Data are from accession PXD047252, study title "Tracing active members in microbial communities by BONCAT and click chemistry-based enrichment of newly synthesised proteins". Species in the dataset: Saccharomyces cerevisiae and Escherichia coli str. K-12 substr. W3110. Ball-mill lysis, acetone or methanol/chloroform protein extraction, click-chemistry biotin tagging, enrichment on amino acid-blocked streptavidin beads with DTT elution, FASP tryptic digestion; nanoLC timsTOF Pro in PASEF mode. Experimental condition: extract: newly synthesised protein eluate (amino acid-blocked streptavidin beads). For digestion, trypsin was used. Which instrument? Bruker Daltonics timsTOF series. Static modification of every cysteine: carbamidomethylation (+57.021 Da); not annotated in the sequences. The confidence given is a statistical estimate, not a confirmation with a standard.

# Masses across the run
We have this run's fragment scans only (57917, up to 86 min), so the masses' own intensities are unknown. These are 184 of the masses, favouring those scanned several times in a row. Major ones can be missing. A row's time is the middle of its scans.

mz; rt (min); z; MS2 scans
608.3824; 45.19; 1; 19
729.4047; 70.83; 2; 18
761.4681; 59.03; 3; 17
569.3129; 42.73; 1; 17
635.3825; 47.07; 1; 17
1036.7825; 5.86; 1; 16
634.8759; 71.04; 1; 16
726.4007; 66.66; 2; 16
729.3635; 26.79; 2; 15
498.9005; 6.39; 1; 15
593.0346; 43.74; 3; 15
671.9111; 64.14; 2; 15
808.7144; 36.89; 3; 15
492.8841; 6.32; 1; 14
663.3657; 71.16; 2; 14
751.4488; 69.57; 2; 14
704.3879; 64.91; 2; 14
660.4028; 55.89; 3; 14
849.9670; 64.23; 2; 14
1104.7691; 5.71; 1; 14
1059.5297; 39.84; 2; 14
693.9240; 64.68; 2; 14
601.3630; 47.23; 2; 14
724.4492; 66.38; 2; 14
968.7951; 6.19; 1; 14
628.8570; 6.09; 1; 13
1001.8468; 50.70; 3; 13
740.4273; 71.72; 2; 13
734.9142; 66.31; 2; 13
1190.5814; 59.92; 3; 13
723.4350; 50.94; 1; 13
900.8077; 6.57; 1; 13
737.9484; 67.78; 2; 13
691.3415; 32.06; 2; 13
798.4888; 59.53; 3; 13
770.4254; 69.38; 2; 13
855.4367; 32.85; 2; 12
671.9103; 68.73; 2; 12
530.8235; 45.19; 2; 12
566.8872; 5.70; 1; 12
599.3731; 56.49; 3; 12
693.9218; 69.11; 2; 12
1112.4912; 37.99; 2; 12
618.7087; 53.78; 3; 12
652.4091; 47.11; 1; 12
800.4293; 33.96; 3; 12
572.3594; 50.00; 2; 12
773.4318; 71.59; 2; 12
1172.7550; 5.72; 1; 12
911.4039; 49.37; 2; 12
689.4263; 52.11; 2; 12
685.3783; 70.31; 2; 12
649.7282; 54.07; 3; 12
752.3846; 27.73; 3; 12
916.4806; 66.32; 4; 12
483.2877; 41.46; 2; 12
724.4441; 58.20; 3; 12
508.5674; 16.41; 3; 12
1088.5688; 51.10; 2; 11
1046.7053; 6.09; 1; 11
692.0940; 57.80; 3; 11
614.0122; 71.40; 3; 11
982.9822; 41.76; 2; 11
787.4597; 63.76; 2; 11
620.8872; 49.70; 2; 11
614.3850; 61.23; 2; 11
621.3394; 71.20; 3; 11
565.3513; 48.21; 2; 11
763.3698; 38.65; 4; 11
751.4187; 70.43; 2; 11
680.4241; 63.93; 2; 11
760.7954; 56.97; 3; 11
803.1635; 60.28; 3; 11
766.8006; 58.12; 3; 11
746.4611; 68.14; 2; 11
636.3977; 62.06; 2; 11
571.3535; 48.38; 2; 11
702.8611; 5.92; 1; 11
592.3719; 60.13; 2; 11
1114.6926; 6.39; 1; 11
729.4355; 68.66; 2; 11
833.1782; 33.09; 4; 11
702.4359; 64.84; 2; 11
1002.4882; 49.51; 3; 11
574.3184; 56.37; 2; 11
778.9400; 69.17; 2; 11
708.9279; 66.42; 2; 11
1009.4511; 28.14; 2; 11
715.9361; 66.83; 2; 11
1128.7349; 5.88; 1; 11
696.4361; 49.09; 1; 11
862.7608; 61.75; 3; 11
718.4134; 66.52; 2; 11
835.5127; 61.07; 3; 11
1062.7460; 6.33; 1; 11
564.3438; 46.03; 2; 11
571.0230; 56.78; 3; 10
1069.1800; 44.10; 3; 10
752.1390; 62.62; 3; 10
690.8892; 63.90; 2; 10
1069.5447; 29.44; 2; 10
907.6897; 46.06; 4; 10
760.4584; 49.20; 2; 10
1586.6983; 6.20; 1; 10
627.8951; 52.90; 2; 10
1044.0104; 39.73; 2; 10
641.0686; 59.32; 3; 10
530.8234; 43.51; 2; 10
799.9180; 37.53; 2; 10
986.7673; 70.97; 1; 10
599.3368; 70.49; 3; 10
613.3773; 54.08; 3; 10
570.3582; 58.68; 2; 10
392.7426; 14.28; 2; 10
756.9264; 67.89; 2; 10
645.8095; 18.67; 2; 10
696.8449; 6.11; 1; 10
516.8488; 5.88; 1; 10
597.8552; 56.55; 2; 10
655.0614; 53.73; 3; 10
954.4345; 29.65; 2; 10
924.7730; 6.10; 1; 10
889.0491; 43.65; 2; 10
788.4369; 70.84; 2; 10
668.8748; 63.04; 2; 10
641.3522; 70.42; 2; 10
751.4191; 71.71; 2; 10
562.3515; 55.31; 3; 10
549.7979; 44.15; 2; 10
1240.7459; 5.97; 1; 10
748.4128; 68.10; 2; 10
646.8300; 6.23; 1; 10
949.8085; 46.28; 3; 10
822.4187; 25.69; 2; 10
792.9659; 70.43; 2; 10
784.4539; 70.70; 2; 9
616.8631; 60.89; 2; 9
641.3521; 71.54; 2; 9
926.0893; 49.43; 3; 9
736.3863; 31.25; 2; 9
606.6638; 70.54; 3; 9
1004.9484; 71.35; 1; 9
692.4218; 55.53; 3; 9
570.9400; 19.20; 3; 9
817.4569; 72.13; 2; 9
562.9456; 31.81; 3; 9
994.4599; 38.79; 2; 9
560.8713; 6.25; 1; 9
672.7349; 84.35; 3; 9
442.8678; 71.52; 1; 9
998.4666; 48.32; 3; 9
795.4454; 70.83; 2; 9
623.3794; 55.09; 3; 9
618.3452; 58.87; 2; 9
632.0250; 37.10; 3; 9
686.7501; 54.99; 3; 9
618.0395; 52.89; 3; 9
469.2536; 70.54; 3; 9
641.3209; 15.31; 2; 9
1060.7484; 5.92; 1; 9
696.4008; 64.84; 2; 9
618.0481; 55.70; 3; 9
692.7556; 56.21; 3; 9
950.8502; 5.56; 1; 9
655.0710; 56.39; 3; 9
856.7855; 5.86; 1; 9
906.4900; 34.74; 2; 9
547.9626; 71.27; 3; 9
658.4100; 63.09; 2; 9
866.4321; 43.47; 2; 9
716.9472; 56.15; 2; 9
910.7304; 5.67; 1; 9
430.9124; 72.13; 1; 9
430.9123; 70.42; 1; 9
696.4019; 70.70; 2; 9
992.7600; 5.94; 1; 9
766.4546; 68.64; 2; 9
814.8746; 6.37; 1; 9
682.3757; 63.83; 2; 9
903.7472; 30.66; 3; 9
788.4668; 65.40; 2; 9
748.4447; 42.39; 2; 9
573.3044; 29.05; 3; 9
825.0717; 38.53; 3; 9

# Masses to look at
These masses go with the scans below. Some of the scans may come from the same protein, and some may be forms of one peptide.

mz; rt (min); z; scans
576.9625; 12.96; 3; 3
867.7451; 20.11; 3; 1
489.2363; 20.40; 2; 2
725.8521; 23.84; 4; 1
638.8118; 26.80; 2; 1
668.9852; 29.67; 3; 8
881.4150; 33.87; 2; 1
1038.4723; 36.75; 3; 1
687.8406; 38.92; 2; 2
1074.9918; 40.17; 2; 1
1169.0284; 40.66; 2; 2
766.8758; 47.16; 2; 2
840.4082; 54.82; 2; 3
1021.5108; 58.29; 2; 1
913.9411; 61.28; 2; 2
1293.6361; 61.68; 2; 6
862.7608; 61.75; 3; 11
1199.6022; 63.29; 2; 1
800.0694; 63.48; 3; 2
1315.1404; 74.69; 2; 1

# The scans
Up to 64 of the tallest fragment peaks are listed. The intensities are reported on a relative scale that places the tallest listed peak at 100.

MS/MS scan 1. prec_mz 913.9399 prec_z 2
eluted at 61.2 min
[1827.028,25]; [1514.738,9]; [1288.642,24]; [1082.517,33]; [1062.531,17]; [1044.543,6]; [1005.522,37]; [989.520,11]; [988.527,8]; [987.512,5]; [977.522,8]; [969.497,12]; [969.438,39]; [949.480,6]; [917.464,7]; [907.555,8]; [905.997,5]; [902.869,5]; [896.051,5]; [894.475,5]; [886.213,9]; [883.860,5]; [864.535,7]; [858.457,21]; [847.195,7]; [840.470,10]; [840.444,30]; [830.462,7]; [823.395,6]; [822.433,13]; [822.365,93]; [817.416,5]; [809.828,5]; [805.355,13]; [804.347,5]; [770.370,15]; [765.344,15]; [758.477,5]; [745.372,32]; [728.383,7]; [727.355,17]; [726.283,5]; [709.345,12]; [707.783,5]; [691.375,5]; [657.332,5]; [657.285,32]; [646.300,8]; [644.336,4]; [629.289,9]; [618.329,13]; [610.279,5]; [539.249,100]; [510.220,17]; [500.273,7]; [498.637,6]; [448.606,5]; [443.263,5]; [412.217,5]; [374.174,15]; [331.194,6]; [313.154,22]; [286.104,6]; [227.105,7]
Marked peaks: 313.154 -> y2 +FF, 539.249 -> y4 +PE, 765.344 -> y6 +PE, 822.365 -> y7 +G, 969.438 -> y8 +F, 1082.517 -> y9 +L, 646.300 -> b7, 745.372 -> b8 +V, 858.457 -> b9 +L, 1005.522 -> b10 +F, 1288.642 -> b13 +GPE, 1514.738 -> b15 +PE, 804.347 -> y7-H2O, 412.217 -> b5-H2O, 727.355 -> b8-H2O, 840.444 -> b9-H2O, 987.512 -> b10-H2O, 1044.543 -> b11-H2O, 830.462 -> a9, 977.522 -> a10, 374.174 -> internal PEF
Top hit: STGIADTVLFGPEPEFF
Match confidence: 90%
Protein: Glutamine synthetase (glnA, P0A9C7)

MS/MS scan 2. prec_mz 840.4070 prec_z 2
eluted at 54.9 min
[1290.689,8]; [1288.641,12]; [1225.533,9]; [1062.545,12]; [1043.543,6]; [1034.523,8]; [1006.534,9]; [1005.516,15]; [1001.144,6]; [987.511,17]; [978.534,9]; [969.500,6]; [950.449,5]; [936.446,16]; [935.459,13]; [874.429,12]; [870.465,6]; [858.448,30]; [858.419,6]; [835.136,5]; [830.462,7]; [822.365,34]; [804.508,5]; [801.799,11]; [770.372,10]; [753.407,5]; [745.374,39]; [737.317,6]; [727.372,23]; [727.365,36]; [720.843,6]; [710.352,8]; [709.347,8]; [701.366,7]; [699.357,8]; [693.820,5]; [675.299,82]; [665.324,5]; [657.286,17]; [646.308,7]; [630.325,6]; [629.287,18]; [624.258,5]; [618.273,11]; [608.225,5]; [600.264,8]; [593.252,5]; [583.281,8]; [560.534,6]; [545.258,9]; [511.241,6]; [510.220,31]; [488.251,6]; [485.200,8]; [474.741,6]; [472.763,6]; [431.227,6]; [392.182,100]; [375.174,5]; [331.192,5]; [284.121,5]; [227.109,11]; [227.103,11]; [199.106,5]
Relative to scan 1, this peptide measures about 147.07 Da lighter. The peaks in common include scan 1's b7, b8, b9, b10 and b13. Moved by the same mass: scan 1's y4 to 392.182 (y3 here), y6 to 618.273 (y5 here), y7 to 675.299 (y6 here), y8 to 822.365 (y7 here), y9 to 935.459 (y8 here).
Marked peaks: 392.182 -> y3 +PEF, 618.273 -> y5 +PE, 675.299 -> y6 +G, 822.365 -> y7 +F, 935.459 -> y8 +L, 1034.523 -> y9 +V, 545.258 -> b6, 646.308 -> b7 +T, 745.374 -> b8 +V, 858.448 -> b9 +L, 1005.516 -> b10 +F, 1062.545 -> b11 +G, 1288.641 -> b13 +PE, 600.264 -> y5-H2O, 657.286 -> y6-H2O, 727.365 -> b8-H2O, 987.511 -> b10-H2O, 830.462 -> a9, 199.106 -> internal PE-CO, 227.103 -> internal PE
Top hit: STGIADTVLFGPEPEF
Match confidence: 90%
Protein: Glutamine synthetase (glnA, P0A9C7)

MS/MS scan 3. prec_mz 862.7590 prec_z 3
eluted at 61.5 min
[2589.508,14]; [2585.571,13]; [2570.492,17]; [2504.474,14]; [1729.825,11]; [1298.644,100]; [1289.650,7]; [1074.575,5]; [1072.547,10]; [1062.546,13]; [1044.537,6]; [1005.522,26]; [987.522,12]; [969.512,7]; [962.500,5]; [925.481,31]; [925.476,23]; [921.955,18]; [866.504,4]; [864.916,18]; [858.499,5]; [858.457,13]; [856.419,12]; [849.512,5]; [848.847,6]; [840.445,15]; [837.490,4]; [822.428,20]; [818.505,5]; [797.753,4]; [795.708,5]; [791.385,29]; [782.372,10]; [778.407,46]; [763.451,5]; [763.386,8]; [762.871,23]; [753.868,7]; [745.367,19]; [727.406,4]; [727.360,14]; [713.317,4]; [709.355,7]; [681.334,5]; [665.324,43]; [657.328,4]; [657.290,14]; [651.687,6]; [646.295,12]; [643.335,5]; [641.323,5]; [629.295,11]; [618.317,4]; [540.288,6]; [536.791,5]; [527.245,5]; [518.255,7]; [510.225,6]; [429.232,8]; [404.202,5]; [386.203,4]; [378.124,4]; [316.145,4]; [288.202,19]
Relative to scan 1, this peptide measures about 759.39 Da heavier. The peaks in common include that scan's b7, b8, b9 and b10. Shifted by that mass: that scan's y2 to 1072.547 (y8 here), y4 to 1298.644 (y10 here).
Marked peaks: 288.202 -> y2 +IR, 518.255 -> y4 +DD, 665.324 -> y5 +F, 778.407 -> y6 +L, 925.476 -> y7 +F, 1072.547 -> y8 +F, 1298.644 -> y10 +PE, 762.871 -> y12²⁺ +PE, 791.385 -> y13²⁺ +G, 864.916 -> y14²⁺ +F, 646.295 -> b7, 745.367 -> b8 +V, 858.457 -> b9 +L, 1005.522 -> b10 +F, 1062.546 -> b11 +G, 386.203 -> y3-NH3, 753.868 -> y12-H2O²⁺, 782.372 -> y13-H2O²⁺, 527.245 -> b6-H2O, 727.360 -> b8-H2O, 840.445 -> b9-H2O, 987.522 -> b10-H2O, 1044.537 -> b11-H2O, 429.232 -> internal DTVL
Top hit: STGIADTVLFGPEPEFFLFDDIR
Match confidence: 99%
Protein: Glutamine synthetase (glnA, P0A9C7)

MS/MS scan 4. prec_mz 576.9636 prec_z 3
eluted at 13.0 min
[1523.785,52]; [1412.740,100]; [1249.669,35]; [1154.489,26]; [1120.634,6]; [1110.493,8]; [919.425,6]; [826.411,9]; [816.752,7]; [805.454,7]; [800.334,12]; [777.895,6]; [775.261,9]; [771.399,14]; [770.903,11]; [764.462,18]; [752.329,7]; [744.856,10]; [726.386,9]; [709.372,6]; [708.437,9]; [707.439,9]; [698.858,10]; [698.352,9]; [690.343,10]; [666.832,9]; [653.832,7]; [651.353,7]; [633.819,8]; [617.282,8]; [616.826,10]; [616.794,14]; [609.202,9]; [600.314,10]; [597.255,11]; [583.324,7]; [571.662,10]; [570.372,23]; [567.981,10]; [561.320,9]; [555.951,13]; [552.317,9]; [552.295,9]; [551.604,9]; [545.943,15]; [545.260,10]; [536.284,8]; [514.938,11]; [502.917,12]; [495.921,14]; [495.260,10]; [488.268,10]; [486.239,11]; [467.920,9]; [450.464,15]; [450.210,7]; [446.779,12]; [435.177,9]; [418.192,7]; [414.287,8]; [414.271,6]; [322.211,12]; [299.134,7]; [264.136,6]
Marked peaks: 414.271 -> y4, 570.372 -> y5 +R, 446.779 -> y8²⁺ +KGH, 1120.634 -> y11 +GGN, 1249.669 -> y12 +E, 1412.740 -> y13 +Y, 770.903 -> y14²⁺ +Q, 616.826 -> y12-NH3²⁺, 1523.785 -> y14-NH3, 299.134 -> b3-H2O, 771.399 -> y14²⁺ iso1
Top hit: STQYEGGNKGHRPAVK
Match confidence: 99%
Protein: Glutamine synthetase (glnA, P0A9C7)

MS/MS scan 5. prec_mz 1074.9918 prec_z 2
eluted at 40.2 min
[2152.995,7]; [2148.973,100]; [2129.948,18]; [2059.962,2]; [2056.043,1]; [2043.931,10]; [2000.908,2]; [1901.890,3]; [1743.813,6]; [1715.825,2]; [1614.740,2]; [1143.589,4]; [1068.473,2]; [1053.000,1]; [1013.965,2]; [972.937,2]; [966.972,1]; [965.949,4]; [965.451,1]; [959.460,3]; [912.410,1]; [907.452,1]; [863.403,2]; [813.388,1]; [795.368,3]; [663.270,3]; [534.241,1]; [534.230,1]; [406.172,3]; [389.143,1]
Marked peaks: 406.172 -> y3 +WNS, 534.230 -> y5 +GA, 663.270 -> y6 +E, 972.937 -> y19²⁺, 959.460 -> b10, 1143.589 -> b12 +AI, 1743.813 -> b18, 965.451 -> b19²⁺ +W, 2043.931 -> b20 +N, 389.143 -> y3-NH3, 863.403 -> b18-H2O²⁺, 1013.965 -> b20-NH3²⁺, 1715.825 -> a18, 2148.973 -> p
Top hit: FGSSISGSHVAIDDIEGAWNS
Match confidence: 90%
Protein: Glutamine synthetase (glnA, P0A9C7)

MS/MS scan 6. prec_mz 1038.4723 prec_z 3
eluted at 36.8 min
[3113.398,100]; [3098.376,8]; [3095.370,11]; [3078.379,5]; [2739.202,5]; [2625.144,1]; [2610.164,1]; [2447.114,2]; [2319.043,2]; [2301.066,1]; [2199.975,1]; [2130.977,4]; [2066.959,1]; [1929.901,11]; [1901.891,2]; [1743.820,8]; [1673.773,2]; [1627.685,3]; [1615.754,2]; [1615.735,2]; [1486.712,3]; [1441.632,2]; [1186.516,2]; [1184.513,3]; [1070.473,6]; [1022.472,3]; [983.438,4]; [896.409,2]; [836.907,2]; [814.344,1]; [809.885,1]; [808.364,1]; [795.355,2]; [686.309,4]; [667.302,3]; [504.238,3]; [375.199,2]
Marked peaks: 375.199 -> y4, 504.238 -> y5 +E, 667.302 -> y6 +Y, 795.355 -> y7 +Q, 896.409 -> y8 +T, 983.438 -> y9 +S, 1070.473 -> y10 +S, 1184.513 -> y11 +N, 1441.632 -> y13 +AW, 1627.685 -> y15 +EG, 814.344 -> y15²⁺, 1486.712 -> b15, 1615.754 -> b16 +E, 1743.820 -> b18 +GA, 1929.901 -> b19 +W, 1022.472 -> b20²⁺ +N, 2130.977 -> b21 +S, 2319.043 -> b23 +ST, 2447.114 -> b24 +Q, 2610.164 -> b25 +Y, 2739.202 -> b26 +E, 2199.975 -> b22-H2O, 1901.891 -> a19, 3113.398 -> p
Top hit: FGSSISGSHVAIDDIEGAWNSSTQYEGGNK
Match confidence: 90%
Protein: Glutamine synthetase (glnA, P0A9C7)

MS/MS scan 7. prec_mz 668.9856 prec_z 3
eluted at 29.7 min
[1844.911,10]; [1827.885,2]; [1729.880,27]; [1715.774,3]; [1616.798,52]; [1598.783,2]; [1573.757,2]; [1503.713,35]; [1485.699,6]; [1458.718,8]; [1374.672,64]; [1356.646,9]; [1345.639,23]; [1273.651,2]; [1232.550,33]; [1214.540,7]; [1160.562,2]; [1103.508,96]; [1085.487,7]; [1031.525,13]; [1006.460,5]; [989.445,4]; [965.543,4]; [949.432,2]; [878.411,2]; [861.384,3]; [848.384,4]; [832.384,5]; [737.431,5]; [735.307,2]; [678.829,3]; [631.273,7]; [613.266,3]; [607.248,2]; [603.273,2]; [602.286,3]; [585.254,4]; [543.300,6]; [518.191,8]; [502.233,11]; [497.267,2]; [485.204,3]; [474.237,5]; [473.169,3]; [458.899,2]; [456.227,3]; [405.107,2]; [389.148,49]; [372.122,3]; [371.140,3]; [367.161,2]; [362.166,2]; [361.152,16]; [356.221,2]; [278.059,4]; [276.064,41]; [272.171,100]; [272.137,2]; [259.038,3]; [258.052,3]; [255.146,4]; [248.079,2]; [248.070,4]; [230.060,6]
Marked peaks: 272.171 -> y2 +PR, 543.300 -> y4 +RD, 878.411 -> y7 +GYD, 1006.460 -> y8 +Q, 1374.672 -> y12, 1503.713 -> y13 +E, 1616.798 -> y14 +L, 1729.880 -> y15 +I, 1844.911 -> y16 +D, 276.064 -> b2 +CD, 389.148 -> b3 +I, 502.233 -> b4 +L, 631.273 -> b5 +E, 255.146 -> y2-NH3, 861.384 -> y7-NH3, 989.445 -> y8-NH3, 602.286 -> y10-NH3²⁺, 678.829 -> y12-H2O²⁺, 1485.699 -> y13-H2O, 1598.783 -> y14-H2O, 1827.885 -> y16-NH3, 258.052 -> b2-H2O, 371.140 -> b3-H2O, 613.266 -> b5-H2O, 1715.774 -> b15-H2O, 248.070 -> a2, 361.152 -> a3, 474.237 -> a4, 272.137 -> internal DR, 497.267 -> internal PGTLQ
Top hit: CDILEPGTLQGYDRDPR
Match confidence: 99%
Protein: Glutamine synthetase (glnA, P0A9C7)

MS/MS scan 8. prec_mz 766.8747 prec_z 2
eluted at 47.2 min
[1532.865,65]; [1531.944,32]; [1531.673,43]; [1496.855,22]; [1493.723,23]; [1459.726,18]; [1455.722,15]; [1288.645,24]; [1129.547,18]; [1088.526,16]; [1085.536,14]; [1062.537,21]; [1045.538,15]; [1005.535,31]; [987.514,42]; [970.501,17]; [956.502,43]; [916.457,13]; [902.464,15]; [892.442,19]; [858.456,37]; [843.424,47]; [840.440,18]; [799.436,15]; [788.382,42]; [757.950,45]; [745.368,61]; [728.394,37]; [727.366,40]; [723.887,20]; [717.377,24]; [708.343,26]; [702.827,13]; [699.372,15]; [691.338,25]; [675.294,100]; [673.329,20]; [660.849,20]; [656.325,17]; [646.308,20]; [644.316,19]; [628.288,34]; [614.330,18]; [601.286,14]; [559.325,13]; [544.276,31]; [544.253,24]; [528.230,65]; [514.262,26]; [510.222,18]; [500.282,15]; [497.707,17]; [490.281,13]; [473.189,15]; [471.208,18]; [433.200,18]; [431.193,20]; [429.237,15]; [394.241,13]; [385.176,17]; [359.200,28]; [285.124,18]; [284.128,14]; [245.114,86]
Relative to scan 2, the neutral mass is about 147.06 Da lighter. Recurring here: scan 2's b7, b8, b9, b10, b11 and b13. Shifted by that mass: that scan's y3 to 245.114 (y2 here), y5 to 471.208 (y4 here), y6 to 528.230 (y5 here), y7 to 675.294 (y6 here), y8 to 788.382 (y7 here).
Marked peaks: 245.114 -> y2 +PE, 471.208 -> y4 +PE, 528.230 -> y5 +G, 675.294 -> y6 +F, 788.382 -> y7 +L, 646.308 -> b7, 745.368 -> b8 +V, 858.456 -> b9 +L, 1005.535 -> b10 +F, 1062.537 -> b11 +G, 1288.645 -> b13 +PE, 510.222 -> y5-H2O, 970.501 -> y9-H2O, 628.288 -> b7-H2O, 727.366 -> b8-H2O, 840.440 -> b9-H2O, 987.514 -> b10-H2O, 717.377 -> a8, 429.237 -> internal DTVL, 431.193 -> internal FGPE
Top hit: STGIADTVLFGPEPE
Match confidence: 90%
Protein: Glutamine synthetase (glnA, P0A9C7)

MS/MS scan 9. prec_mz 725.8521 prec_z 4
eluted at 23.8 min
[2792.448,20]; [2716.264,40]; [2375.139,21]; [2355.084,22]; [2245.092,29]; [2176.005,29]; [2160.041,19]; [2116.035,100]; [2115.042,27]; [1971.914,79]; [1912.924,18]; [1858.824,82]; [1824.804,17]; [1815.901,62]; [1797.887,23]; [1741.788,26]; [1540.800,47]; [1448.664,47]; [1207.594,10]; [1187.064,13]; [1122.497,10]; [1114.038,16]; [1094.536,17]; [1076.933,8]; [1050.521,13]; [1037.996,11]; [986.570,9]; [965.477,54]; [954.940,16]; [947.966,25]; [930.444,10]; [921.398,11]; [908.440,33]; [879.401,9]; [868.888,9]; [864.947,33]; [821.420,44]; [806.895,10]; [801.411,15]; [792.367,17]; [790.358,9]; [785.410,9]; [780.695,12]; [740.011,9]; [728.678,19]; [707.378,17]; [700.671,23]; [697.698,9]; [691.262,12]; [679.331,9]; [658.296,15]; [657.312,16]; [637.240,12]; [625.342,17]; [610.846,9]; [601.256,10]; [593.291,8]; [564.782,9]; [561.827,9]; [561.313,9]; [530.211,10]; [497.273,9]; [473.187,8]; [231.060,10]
Marked peaks: 625.342 -> y12²⁺, 1540.800 -> y14 +QY, 821.420 -> y15²⁺ +T, 864.947 -> y16²⁺ +S, 1815.901 -> y17 +S, 965.477 -> y18²⁺ +N, 2116.035 -> y19 +W, 1187.064 -> y22²⁺ +EGA, 2716.264 -> y25 +DDI, 657.312 -> b6, 1797.887 -> y17-H2O, 1912.924 -> y18-NH3, 1114.038 -> y21-NH3²⁺, 2355.084 -> y22-H2O, 473.187 -> internal DDIE
Top hit: AIDDIEGAWNSSTQYEGGNKGHRPAVK
Match confidence: 90%
Protein: Glutamine synthetase (glnA, P0A9C7)

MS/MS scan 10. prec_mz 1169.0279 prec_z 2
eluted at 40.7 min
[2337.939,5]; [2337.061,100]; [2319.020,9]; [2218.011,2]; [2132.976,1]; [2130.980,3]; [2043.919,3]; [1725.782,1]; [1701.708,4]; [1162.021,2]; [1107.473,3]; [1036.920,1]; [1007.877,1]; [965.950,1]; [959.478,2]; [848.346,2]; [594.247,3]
Marked peaks: 594.247 -> y5, 2132.976 -> y21, 2043.919 -> b20, 2130.980 -> b21 +S, 2218.011 -> b22 +S, 2337.061 -> p
Top hit: FGSSISGSHVAIDDIEGAWNSST
Match confidence: 60%
Protein: Glutamine synthetase (glnA, P0A9C7), if the peptide is right

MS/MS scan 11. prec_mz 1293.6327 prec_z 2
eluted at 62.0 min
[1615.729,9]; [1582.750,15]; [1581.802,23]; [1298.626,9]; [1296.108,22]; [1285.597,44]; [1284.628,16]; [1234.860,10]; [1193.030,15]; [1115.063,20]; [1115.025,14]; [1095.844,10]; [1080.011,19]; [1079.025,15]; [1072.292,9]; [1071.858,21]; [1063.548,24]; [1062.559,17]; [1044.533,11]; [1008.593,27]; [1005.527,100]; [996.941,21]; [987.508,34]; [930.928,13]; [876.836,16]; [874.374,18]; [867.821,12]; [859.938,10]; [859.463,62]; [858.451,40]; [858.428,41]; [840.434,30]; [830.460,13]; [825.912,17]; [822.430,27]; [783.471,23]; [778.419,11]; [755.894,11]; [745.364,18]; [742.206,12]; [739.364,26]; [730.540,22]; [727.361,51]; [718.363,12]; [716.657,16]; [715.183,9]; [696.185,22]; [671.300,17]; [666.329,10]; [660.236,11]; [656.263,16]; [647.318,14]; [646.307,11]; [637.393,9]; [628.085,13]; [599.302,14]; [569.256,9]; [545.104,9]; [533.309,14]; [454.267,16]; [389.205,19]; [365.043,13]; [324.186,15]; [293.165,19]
Same neutral mass as scan 3, at another charge. Shared peaks include that scan's b7, b8, b9, b10, b11, y6 and y10.
Marked peaks: 778.419 -> y6, 1298.626 -> y10, 1079.025 -> y18²⁺, 646.307 -> b7, 745.364 -> b8 +V, 858.451 -> b9 +L, 1005.527 -> b10 +F, 1062.559 -> b11 +G, 647.318 -> y5-H2O, 727.361 -> b8-H2O, 840.434 -> b9-H2O, 987.508 -> b10-H2O, 1044.533 -> b11-H2O, 830.460 -> a9, 1284.628 -> p-H2O²⁺
Top hit: STGIADTVLFGPEPEFFLFDDIR
Match confidence: 90%
Protein: Glutamine synthetase (glnA, P0A9C7)

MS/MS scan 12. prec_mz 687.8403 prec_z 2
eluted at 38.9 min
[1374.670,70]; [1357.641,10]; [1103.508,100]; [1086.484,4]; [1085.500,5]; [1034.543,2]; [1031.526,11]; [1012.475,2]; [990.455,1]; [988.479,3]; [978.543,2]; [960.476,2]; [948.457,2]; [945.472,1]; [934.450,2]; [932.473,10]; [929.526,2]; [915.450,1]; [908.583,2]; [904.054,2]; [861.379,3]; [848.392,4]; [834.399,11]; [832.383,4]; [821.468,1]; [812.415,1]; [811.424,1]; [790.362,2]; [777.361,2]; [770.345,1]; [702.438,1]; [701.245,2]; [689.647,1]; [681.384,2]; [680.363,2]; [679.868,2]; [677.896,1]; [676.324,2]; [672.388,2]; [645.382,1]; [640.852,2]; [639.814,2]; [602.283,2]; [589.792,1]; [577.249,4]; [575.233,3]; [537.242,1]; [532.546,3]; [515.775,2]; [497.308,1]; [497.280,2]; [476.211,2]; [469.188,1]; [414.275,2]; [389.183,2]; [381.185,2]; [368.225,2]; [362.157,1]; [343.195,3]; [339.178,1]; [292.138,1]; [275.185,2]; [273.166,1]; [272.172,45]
Marked peaks: 272.172 -> y2 +PR, 497.280 -> b5, 832.383 -> b8 +GYD, 988.479 -> b9 +R, 1103.508 -> b10 +D, 861.379 -> y7-NH3, 602.283 -> y10-NH3²⁺, 1085.500 -> b10-H2O, 1086.484 -> b10-NH3, 1374.670 -> p, 343.195 -> internal TLQ
Top hit: PGTLQGYDRDPR
Match confidence: 30%
Protein: Glutamine synthetase (glnA, P0A9C7), if the peptide is right

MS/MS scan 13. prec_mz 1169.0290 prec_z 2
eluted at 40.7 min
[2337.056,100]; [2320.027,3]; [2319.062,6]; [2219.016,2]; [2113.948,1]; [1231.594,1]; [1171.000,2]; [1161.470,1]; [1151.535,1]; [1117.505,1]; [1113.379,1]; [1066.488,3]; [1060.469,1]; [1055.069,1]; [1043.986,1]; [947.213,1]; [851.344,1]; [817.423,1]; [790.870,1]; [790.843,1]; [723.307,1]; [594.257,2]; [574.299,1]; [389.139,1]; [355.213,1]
Marked peaks: 594.257 -> y5, 851.344 -> y8 +EGA, 2113.948 -> b21-NH3, 2337.056 -> p
Top hit: FGSSISGSHVAIDDIEGAWNSST
Match confidence: 60%
Protein: Glutamine synthetase (glnA, P0A9C7), if the peptide is right

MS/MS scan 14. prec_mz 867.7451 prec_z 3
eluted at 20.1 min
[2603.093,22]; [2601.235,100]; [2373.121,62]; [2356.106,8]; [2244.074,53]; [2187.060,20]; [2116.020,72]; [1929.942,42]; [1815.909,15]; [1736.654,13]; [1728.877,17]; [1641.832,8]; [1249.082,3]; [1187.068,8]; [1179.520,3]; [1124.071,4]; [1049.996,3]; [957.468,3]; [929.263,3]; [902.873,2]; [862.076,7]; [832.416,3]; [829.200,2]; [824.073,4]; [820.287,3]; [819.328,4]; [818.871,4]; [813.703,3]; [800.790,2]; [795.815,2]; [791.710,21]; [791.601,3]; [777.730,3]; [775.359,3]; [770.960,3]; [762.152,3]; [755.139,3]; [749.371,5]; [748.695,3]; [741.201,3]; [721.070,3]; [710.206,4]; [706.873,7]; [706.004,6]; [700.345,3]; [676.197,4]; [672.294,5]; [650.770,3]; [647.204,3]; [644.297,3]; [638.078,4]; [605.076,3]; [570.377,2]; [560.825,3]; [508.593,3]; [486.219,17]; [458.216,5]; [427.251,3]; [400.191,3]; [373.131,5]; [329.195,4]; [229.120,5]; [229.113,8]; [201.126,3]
Against scan 9, the neutral mass is about 299.17 Da lighter. Recurring here: scan 9's y17, y19 and y22²⁺.
Marked peaks: 570.377 -> y5, 560.825 -> y11²⁺, 706.873 -> y13²⁺ +YE, 1641.832 -> y15 +TQ, 1728.877 -> y16 +S, 1815.909 -> y17 +S, 1929.942 -> y18 +N, 2116.020 -> y19 +W, 2187.060 -> y20 +A, 2244.074 -> y21 +G, 2373.121 -> y22 +E, 1187.068 -> y22²⁺, 791.710 -> y22³⁺, 229.120 -> b2 +DI, 486.219 -> b5 +EGA, 672.294 -> b6 +W, 2356.106 -> b22, 1049.996 -> y19-NH3²⁺, 201.126 -> a2, 862.076 -> p-NH3³⁺, 2601.235 -> p
Top hit: DIEGAWNSSTQYEGGNKGHRPAVK
Match confidence: 99%
Protein: Glutamine synthetase (glnA, P0A9C7)

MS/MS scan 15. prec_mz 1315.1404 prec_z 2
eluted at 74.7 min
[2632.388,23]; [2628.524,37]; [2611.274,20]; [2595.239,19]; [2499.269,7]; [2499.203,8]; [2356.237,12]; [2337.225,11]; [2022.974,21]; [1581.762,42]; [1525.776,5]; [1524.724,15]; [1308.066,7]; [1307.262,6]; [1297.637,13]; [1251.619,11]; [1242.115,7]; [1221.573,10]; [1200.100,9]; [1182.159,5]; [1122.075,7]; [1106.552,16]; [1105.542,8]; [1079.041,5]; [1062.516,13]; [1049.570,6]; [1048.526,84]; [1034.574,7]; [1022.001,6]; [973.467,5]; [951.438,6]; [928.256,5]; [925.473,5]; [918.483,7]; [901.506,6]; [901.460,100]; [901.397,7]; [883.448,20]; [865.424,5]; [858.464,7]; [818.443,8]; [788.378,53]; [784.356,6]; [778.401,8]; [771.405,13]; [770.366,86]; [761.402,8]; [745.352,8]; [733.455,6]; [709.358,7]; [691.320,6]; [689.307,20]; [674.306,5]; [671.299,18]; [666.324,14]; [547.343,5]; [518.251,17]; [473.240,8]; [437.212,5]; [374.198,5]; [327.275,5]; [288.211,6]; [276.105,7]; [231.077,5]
Marked peaks: 518.251 -> y4, 778.401 -> y6 +LF, 925.473 -> y7 +F, 1524.724 -> y12, 1581.762 -> y13 +G, 1079.041 -> y18²⁺, 2499.269 -> y22, 473.240 -> b5, 689.307 -> b7 +DT, 788.378 -> b8 +V, 901.460 -> b9 +L, 1048.526 -> b10 +F, 1105.542 -> b11 +G, 671.299 -> b7-H2O, 770.366 -> b8-H2O, 883.448 -> b9-H2O
Top hit: [Carbamyl]-STGIADTVLFGPEPEFFLFDDIR
Match confidence: 35%
Protein: Glutamine synthetase (glnA, P0A9C7), if the peptide is right

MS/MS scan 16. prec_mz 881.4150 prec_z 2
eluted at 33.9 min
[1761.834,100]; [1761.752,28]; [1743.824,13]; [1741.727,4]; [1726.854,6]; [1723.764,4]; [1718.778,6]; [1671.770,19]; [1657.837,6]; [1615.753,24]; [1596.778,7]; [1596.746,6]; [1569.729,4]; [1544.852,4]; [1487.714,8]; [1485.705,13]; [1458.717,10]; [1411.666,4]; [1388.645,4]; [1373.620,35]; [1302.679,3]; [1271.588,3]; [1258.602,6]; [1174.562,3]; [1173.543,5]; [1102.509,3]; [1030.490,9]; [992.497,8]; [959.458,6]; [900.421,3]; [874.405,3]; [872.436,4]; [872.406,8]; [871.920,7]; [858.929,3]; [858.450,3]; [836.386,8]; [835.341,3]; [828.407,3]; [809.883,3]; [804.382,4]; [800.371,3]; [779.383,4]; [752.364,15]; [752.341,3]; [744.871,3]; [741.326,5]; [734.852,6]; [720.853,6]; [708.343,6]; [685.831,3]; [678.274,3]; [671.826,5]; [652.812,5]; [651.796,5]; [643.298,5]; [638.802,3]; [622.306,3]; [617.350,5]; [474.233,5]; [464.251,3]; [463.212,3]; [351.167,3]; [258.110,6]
Marked peaks: 779.383 -> y16²⁺, 959.458 -> b10, 1030.490 -> b11 +A, 1258.602 -> b13 +ID, 1373.620 -> b14 +D, 1615.753 -> b16 +IE, 258.110 -> y3-H2O, 1596.746 -> y17-H2O, 474.233 -> b5-H2O, 734.852 -> b15-H2O²⁺, 872.406 -> p-H2O²⁺
Top hit: FGSSISGSHVAIDDIEGA
Match confidence: 80%
Protein: Glutamine synthetase (glnA, P0A9C7), if the peptide is right

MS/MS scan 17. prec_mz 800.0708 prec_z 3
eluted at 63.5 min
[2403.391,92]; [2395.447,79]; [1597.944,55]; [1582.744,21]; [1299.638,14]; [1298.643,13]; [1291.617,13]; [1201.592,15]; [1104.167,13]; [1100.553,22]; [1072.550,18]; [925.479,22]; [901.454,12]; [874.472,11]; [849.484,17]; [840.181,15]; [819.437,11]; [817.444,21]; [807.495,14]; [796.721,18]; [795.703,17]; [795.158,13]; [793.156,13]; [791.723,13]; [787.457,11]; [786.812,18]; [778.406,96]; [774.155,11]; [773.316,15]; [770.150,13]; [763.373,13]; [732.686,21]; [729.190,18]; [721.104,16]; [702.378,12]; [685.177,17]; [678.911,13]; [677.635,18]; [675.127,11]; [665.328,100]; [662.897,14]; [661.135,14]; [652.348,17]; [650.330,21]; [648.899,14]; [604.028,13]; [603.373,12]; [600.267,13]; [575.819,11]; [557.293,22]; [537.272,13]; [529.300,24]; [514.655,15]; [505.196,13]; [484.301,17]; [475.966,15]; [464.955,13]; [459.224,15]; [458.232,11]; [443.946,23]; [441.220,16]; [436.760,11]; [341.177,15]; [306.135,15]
Compared with scan 11, this peptide measures about 188.06 Da lighter. Shared peaks include scan 11's y6 and y10. Moved by the same mass: that scan's b8 to 557.293 (b6 here).
Marked peaks: 665.328 -> y5, 778.406 -> y6 +L, 925.479 -> y7 +F, 1072.550 -> y8 +F, 1201.592 -> y9 +E, 1298.643 -> y10 +P, 458.232 -> b5, 557.293 -> b6 +V, 817.444 -> b8 +LF, 874.472 -> b9 +G, 1100.553 -> b11 +PE, 529.300 -> a6, 537.272 -> internal EFFL, 600.267 -> internal PEPEF, 1299.638 -> y10 iso1
Top hit: GIADTVLFGPEPEFFLFDDIR
Match confidence: 99%
Protein: Glutamine synthetase (glnA, P0A9C7)

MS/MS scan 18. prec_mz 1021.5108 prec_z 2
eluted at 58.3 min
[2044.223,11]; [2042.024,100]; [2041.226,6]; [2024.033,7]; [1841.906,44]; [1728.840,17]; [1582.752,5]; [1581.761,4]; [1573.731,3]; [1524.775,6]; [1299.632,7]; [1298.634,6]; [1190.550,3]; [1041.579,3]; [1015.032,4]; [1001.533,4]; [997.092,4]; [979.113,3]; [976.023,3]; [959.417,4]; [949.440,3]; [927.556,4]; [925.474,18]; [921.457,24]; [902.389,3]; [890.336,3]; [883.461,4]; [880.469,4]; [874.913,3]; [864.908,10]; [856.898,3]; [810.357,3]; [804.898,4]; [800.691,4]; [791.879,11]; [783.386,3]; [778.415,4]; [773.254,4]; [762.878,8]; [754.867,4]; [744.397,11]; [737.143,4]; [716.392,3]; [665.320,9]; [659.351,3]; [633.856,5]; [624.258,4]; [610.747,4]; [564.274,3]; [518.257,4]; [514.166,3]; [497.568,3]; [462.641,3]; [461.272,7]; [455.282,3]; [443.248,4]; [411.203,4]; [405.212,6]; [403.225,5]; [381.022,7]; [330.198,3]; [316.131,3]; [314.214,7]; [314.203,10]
Against scan 17, this peptide measures about 356.18 Da lighter. Shared peaks include that scan's y5, y6, y7 and y10. Shifted by that mass: that scan's b8 to 461.272 (b4 here).
Marked peaks: 403.225 -> y3 +DIR, 518.257 -> y4 +D, 665.320 -> y5 +F, 778.415 -> y6 +L, 925.474 -> y7 +F, 1298.634 -> y10 +PEF, 762.878 -> y12²⁺ +PE, 1581.761 -> y13 +G, 1728.840 -> y14 +F, 864.908 -> y14²⁺, 1841.906 -> y15 +L, 921.457 -> y15²⁺, 314.203 -> b3 +TVL, 461.272 -> b4 +F, 744.397 -> b7 +GPE, 1524.775 -> b13, 716.392 -> a7, 2042.024 -> p, 1299.632 -> y10 iso1, 1582.752 -> y13 iso1
Top hit: TVLFGPEPEFFLFDDIR
Match confidence: 99%
Protein: Glutamine synthetase (glnA, P0A9C7)

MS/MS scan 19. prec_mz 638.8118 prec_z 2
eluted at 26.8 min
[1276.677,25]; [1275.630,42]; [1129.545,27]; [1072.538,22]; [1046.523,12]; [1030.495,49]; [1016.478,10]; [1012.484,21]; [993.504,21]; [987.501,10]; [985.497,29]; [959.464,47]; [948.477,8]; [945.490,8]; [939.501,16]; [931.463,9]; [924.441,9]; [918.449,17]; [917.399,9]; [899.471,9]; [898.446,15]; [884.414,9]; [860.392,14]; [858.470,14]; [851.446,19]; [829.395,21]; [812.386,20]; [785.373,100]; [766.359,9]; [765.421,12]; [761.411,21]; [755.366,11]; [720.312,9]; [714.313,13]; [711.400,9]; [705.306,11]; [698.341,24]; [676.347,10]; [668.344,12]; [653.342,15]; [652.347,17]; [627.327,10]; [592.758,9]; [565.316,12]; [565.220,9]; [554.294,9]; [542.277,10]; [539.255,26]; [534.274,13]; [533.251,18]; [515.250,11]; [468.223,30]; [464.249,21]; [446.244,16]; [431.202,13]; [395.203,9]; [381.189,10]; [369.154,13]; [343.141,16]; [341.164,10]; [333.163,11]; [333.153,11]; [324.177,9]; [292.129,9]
Marked peaks: 554.294 -> y5, 698.341 -> y7 +GS, 785.373 -> y8 +S, 898.446 -> y9 +I, 985.497 -> y10 +S, 1072.538 -> y11 +S, 1129.545 -> y12 +G, 292.129 -> b3 +FGS, 860.392 -> b9, 959.464 -> b10 +V, 1030.495 -> b11 +A, 1012.484 -> b11-H2O, 931.463 -> a10, 369.154 -> internal SGSH, 381.189 -> internal GSHV, 395.203 -> internal SHVA
Top hit: FGSSISGSHVAID
Match confidence: 99%
Protein: Glutamine synthetase (glnA, P0A9C7)

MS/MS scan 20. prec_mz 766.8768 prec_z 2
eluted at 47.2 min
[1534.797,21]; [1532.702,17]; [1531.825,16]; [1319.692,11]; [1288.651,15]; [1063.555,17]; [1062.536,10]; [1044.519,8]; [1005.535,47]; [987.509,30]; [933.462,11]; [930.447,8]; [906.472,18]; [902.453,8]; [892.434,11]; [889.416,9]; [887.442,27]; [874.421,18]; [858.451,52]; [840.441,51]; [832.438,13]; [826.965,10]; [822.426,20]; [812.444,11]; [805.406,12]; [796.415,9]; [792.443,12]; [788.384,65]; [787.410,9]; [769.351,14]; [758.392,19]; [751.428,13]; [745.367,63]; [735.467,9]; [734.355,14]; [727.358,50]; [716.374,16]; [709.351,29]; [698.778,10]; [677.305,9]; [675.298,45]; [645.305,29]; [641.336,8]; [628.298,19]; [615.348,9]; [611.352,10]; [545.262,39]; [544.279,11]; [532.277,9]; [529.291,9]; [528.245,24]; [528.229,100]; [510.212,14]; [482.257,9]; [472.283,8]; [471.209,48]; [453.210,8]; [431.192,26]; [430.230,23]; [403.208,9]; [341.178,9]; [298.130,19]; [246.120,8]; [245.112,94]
The same precursor as scan 8 and at about the same time. The peaks in common include that scan's b10, b11, b13, y2, y4, y5, y6 and y7.
Marked peaks: 245.112 -> y2 +PE, 471.209 -> y4 +PE, 528.229 -> y5 +G, 675.298 -> y6 +F, 788.384 -> y7 +L, 887.442 -> y8 +V, 430.230 -> b5, 545.262 -> b6 +D, 745.367 -> b8 +TV, 858.451 -> b9 +L, 1005.535 -> b10 +F, 1062.536 -> b11 +G, 1288.651 -> b13 +PE, 510.212 -> y5-H2O, 341.178 -> b4-H2O, 628.298 -> b7-H2O, 727.358 -> b8-H2O, 840.441 -> b9-H2O, 987.509 -> b10-H2O, 1044.519 -> b11-H2O, 431.192 -> internal FGPE
Top hit: STGIADTVLFGPEPE
Match confidence: 99%
Protein: Glutamine synthetase (glnA, P0A9C7)

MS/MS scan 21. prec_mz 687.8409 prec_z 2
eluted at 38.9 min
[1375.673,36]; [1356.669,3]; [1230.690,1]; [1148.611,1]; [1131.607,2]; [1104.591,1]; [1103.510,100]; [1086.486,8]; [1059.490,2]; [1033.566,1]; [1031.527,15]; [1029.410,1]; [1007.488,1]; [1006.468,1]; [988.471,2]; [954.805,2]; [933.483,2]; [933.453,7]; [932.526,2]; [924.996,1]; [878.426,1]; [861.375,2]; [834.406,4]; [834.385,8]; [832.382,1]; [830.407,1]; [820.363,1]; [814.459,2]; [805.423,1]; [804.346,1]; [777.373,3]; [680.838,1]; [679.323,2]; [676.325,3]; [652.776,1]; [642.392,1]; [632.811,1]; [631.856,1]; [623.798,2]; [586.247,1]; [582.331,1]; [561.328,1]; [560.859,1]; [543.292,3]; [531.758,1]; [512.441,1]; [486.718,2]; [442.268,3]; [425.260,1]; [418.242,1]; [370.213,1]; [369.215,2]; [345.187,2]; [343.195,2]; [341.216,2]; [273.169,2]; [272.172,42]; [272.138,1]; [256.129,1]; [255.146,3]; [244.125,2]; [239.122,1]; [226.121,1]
Against scan 7, the neutral mass is about 630.27 Da lighter. Recurring here: scan 7's y2, y4 and y8.
Marked peaks: 272.172 -> y2 +PR, 543.292 -> y4 +RD, 1006.468 -> y8, 256.129 -> b3 +PGT, 369.215 -> b4 +L, 832.382 -> b8, 988.471 -> b9 +R, 1103.510 -> b10 +D, 255.146 -> y2-NH3, 861.375 -> y7-NH3, 1086.486 -> b10-NH3, 341.216 -> a4, 679.323 -> p-NH3²⁺, 343.195 -> internal TLQ
Top hit: PGTLQGYDRDPR
Match confidence: 99%
Protein: Glutamine synthetase (glnA, P0A9C7)

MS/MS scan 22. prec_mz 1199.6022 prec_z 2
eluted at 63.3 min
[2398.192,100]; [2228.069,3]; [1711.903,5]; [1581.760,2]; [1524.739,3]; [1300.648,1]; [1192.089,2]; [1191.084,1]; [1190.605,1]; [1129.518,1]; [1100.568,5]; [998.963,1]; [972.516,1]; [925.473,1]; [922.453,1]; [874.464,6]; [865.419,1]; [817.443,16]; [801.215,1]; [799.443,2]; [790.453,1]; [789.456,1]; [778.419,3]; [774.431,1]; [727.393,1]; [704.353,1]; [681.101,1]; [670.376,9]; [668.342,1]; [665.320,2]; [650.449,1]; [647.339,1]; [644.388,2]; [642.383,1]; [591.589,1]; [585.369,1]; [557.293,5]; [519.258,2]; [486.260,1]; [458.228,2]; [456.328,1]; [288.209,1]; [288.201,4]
Same neutral mass as scan 17, at another charge and at about the same time. Shared peaks include that scan's b5, b6, b8, b9, b11, y5, y6 and y7.
Marked peaks: 288.201 -> y2 +IR, 665.320 -> y5 +FDD, 778.419 -> y6 +L, 925.473 -> y7 +F, 1524.739 -> y12, 1581.760 -> y13 +G, 2228.069 -> y19, 458.228 -> b5, 557.293 -> b6 +V, 670.376 -> b7 +L, 817.443 -> b8 +F, 874.464 -> b9 +G, 1100.568 -> b11 +PE, 799.443 -> b8-H2O, 642.383 -> a7, 1190.605 -> p-H2O²⁺, 1191.084 -> p-NH3²⁺, 2398.192 -> p
Top hit: GIADTVLFGPEPEFFLFDDIR
Match confidence: 99%
Protein: Glutamine synthetase (glnA, P0A9C7)

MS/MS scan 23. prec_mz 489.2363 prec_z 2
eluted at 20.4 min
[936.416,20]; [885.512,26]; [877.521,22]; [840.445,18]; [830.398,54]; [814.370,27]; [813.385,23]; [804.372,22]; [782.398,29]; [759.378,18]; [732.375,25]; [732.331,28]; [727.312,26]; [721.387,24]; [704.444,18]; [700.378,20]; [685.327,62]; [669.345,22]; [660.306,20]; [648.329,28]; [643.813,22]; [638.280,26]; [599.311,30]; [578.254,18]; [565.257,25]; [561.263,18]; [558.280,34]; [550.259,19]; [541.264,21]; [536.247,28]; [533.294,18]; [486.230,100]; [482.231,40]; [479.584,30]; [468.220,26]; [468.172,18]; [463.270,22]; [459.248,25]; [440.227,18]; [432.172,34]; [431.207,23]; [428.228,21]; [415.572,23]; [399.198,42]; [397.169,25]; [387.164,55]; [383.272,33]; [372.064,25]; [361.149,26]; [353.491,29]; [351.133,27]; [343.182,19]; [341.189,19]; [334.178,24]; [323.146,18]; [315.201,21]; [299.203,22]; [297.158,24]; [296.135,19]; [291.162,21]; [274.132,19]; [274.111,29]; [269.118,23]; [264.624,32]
Relative to scan 19, this peptide measures about 299.15 Da lighter. Shifted by that mass: that scan's y7 to 399.198 (y4 here), y8 to 486.230 (y5 here), y12 to 830.398 (y9 here).
Marked peaks: 399.198 -> y4, 486.230 -> y5 +S, 599.311 -> y6 +I, 830.398 -> y9 +GSS, 468.220 -> y5-H2O, 361.149 -> b4-H2O, 561.263 -> b6-H2O
Top hit: FGSSISGSHV
Match confidence: 85%
Protein: Glutamine synthetase (glnA, P0A9C7)

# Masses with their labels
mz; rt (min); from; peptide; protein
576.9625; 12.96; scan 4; STQYEGGNKGHRPAVK; glnA
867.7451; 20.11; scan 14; DIEGAWNSSTQYEGGNKGHRPAVK; glnA
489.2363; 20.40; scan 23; FGSSISGSHV; glnA
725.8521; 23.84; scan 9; AIDDIEGAWNSSTQYEGGNKGHRPAVK; glnA
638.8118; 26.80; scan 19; FGSSISGSHVAID; glnA
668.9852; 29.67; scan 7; CDILEPGTLQGYDRDPR; glnA
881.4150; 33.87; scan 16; FGSSISGSHVAIDDIEGA (uncertain); glnA, if the peptide is right
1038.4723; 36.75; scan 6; FGSSISGSHVAIDDIEGAWNSSTQYEGGNK; glnA
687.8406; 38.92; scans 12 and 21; PGTLQGYDRDPR; glnA
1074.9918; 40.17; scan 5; FGSSISGSHVAIDDIEGAWNS; glnA
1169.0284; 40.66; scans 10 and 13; FGSSISGSHVAIDDIEGAWNSST (uncertain); glnA, if the peptide is right
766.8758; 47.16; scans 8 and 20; STGIADTVLFGPEPE; glnA
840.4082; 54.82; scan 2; STGIADTVLFGPEPEF; glnA
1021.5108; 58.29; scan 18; TVLFGPEPEFFLFDDIR; glnA
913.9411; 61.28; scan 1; STGIADTVLFGPEPEFF; glnA
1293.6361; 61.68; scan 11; STGIADTVLFGPEPEFFLFDDIR; glnA
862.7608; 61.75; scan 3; STGIADTVLFGPEPEFFLFDDIR; glnA
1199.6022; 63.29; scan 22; GIADTVLFGPEPEFFLFDDIR; glnA
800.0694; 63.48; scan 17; GIADTVLFGPEPEFFLFDDIR; glnA
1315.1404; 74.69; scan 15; [Carbamyl]-STGIADTVLFGPEPEFFLFDDIR (only a guess); glnA, if the peptide is right

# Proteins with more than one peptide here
- Scans 1, 2, 3, 4, 5, 6, 7, 8, 9, 11, 14, 17, 18, 19, 20, 21, 22 and 23: 15 peptides of Glutamine synthetase (glnA, P0A9C7). These scans cover residues 90-106 and 118-177 of its 469 residues. Scans 10, 12, 13, 15 and 16 may belong here too.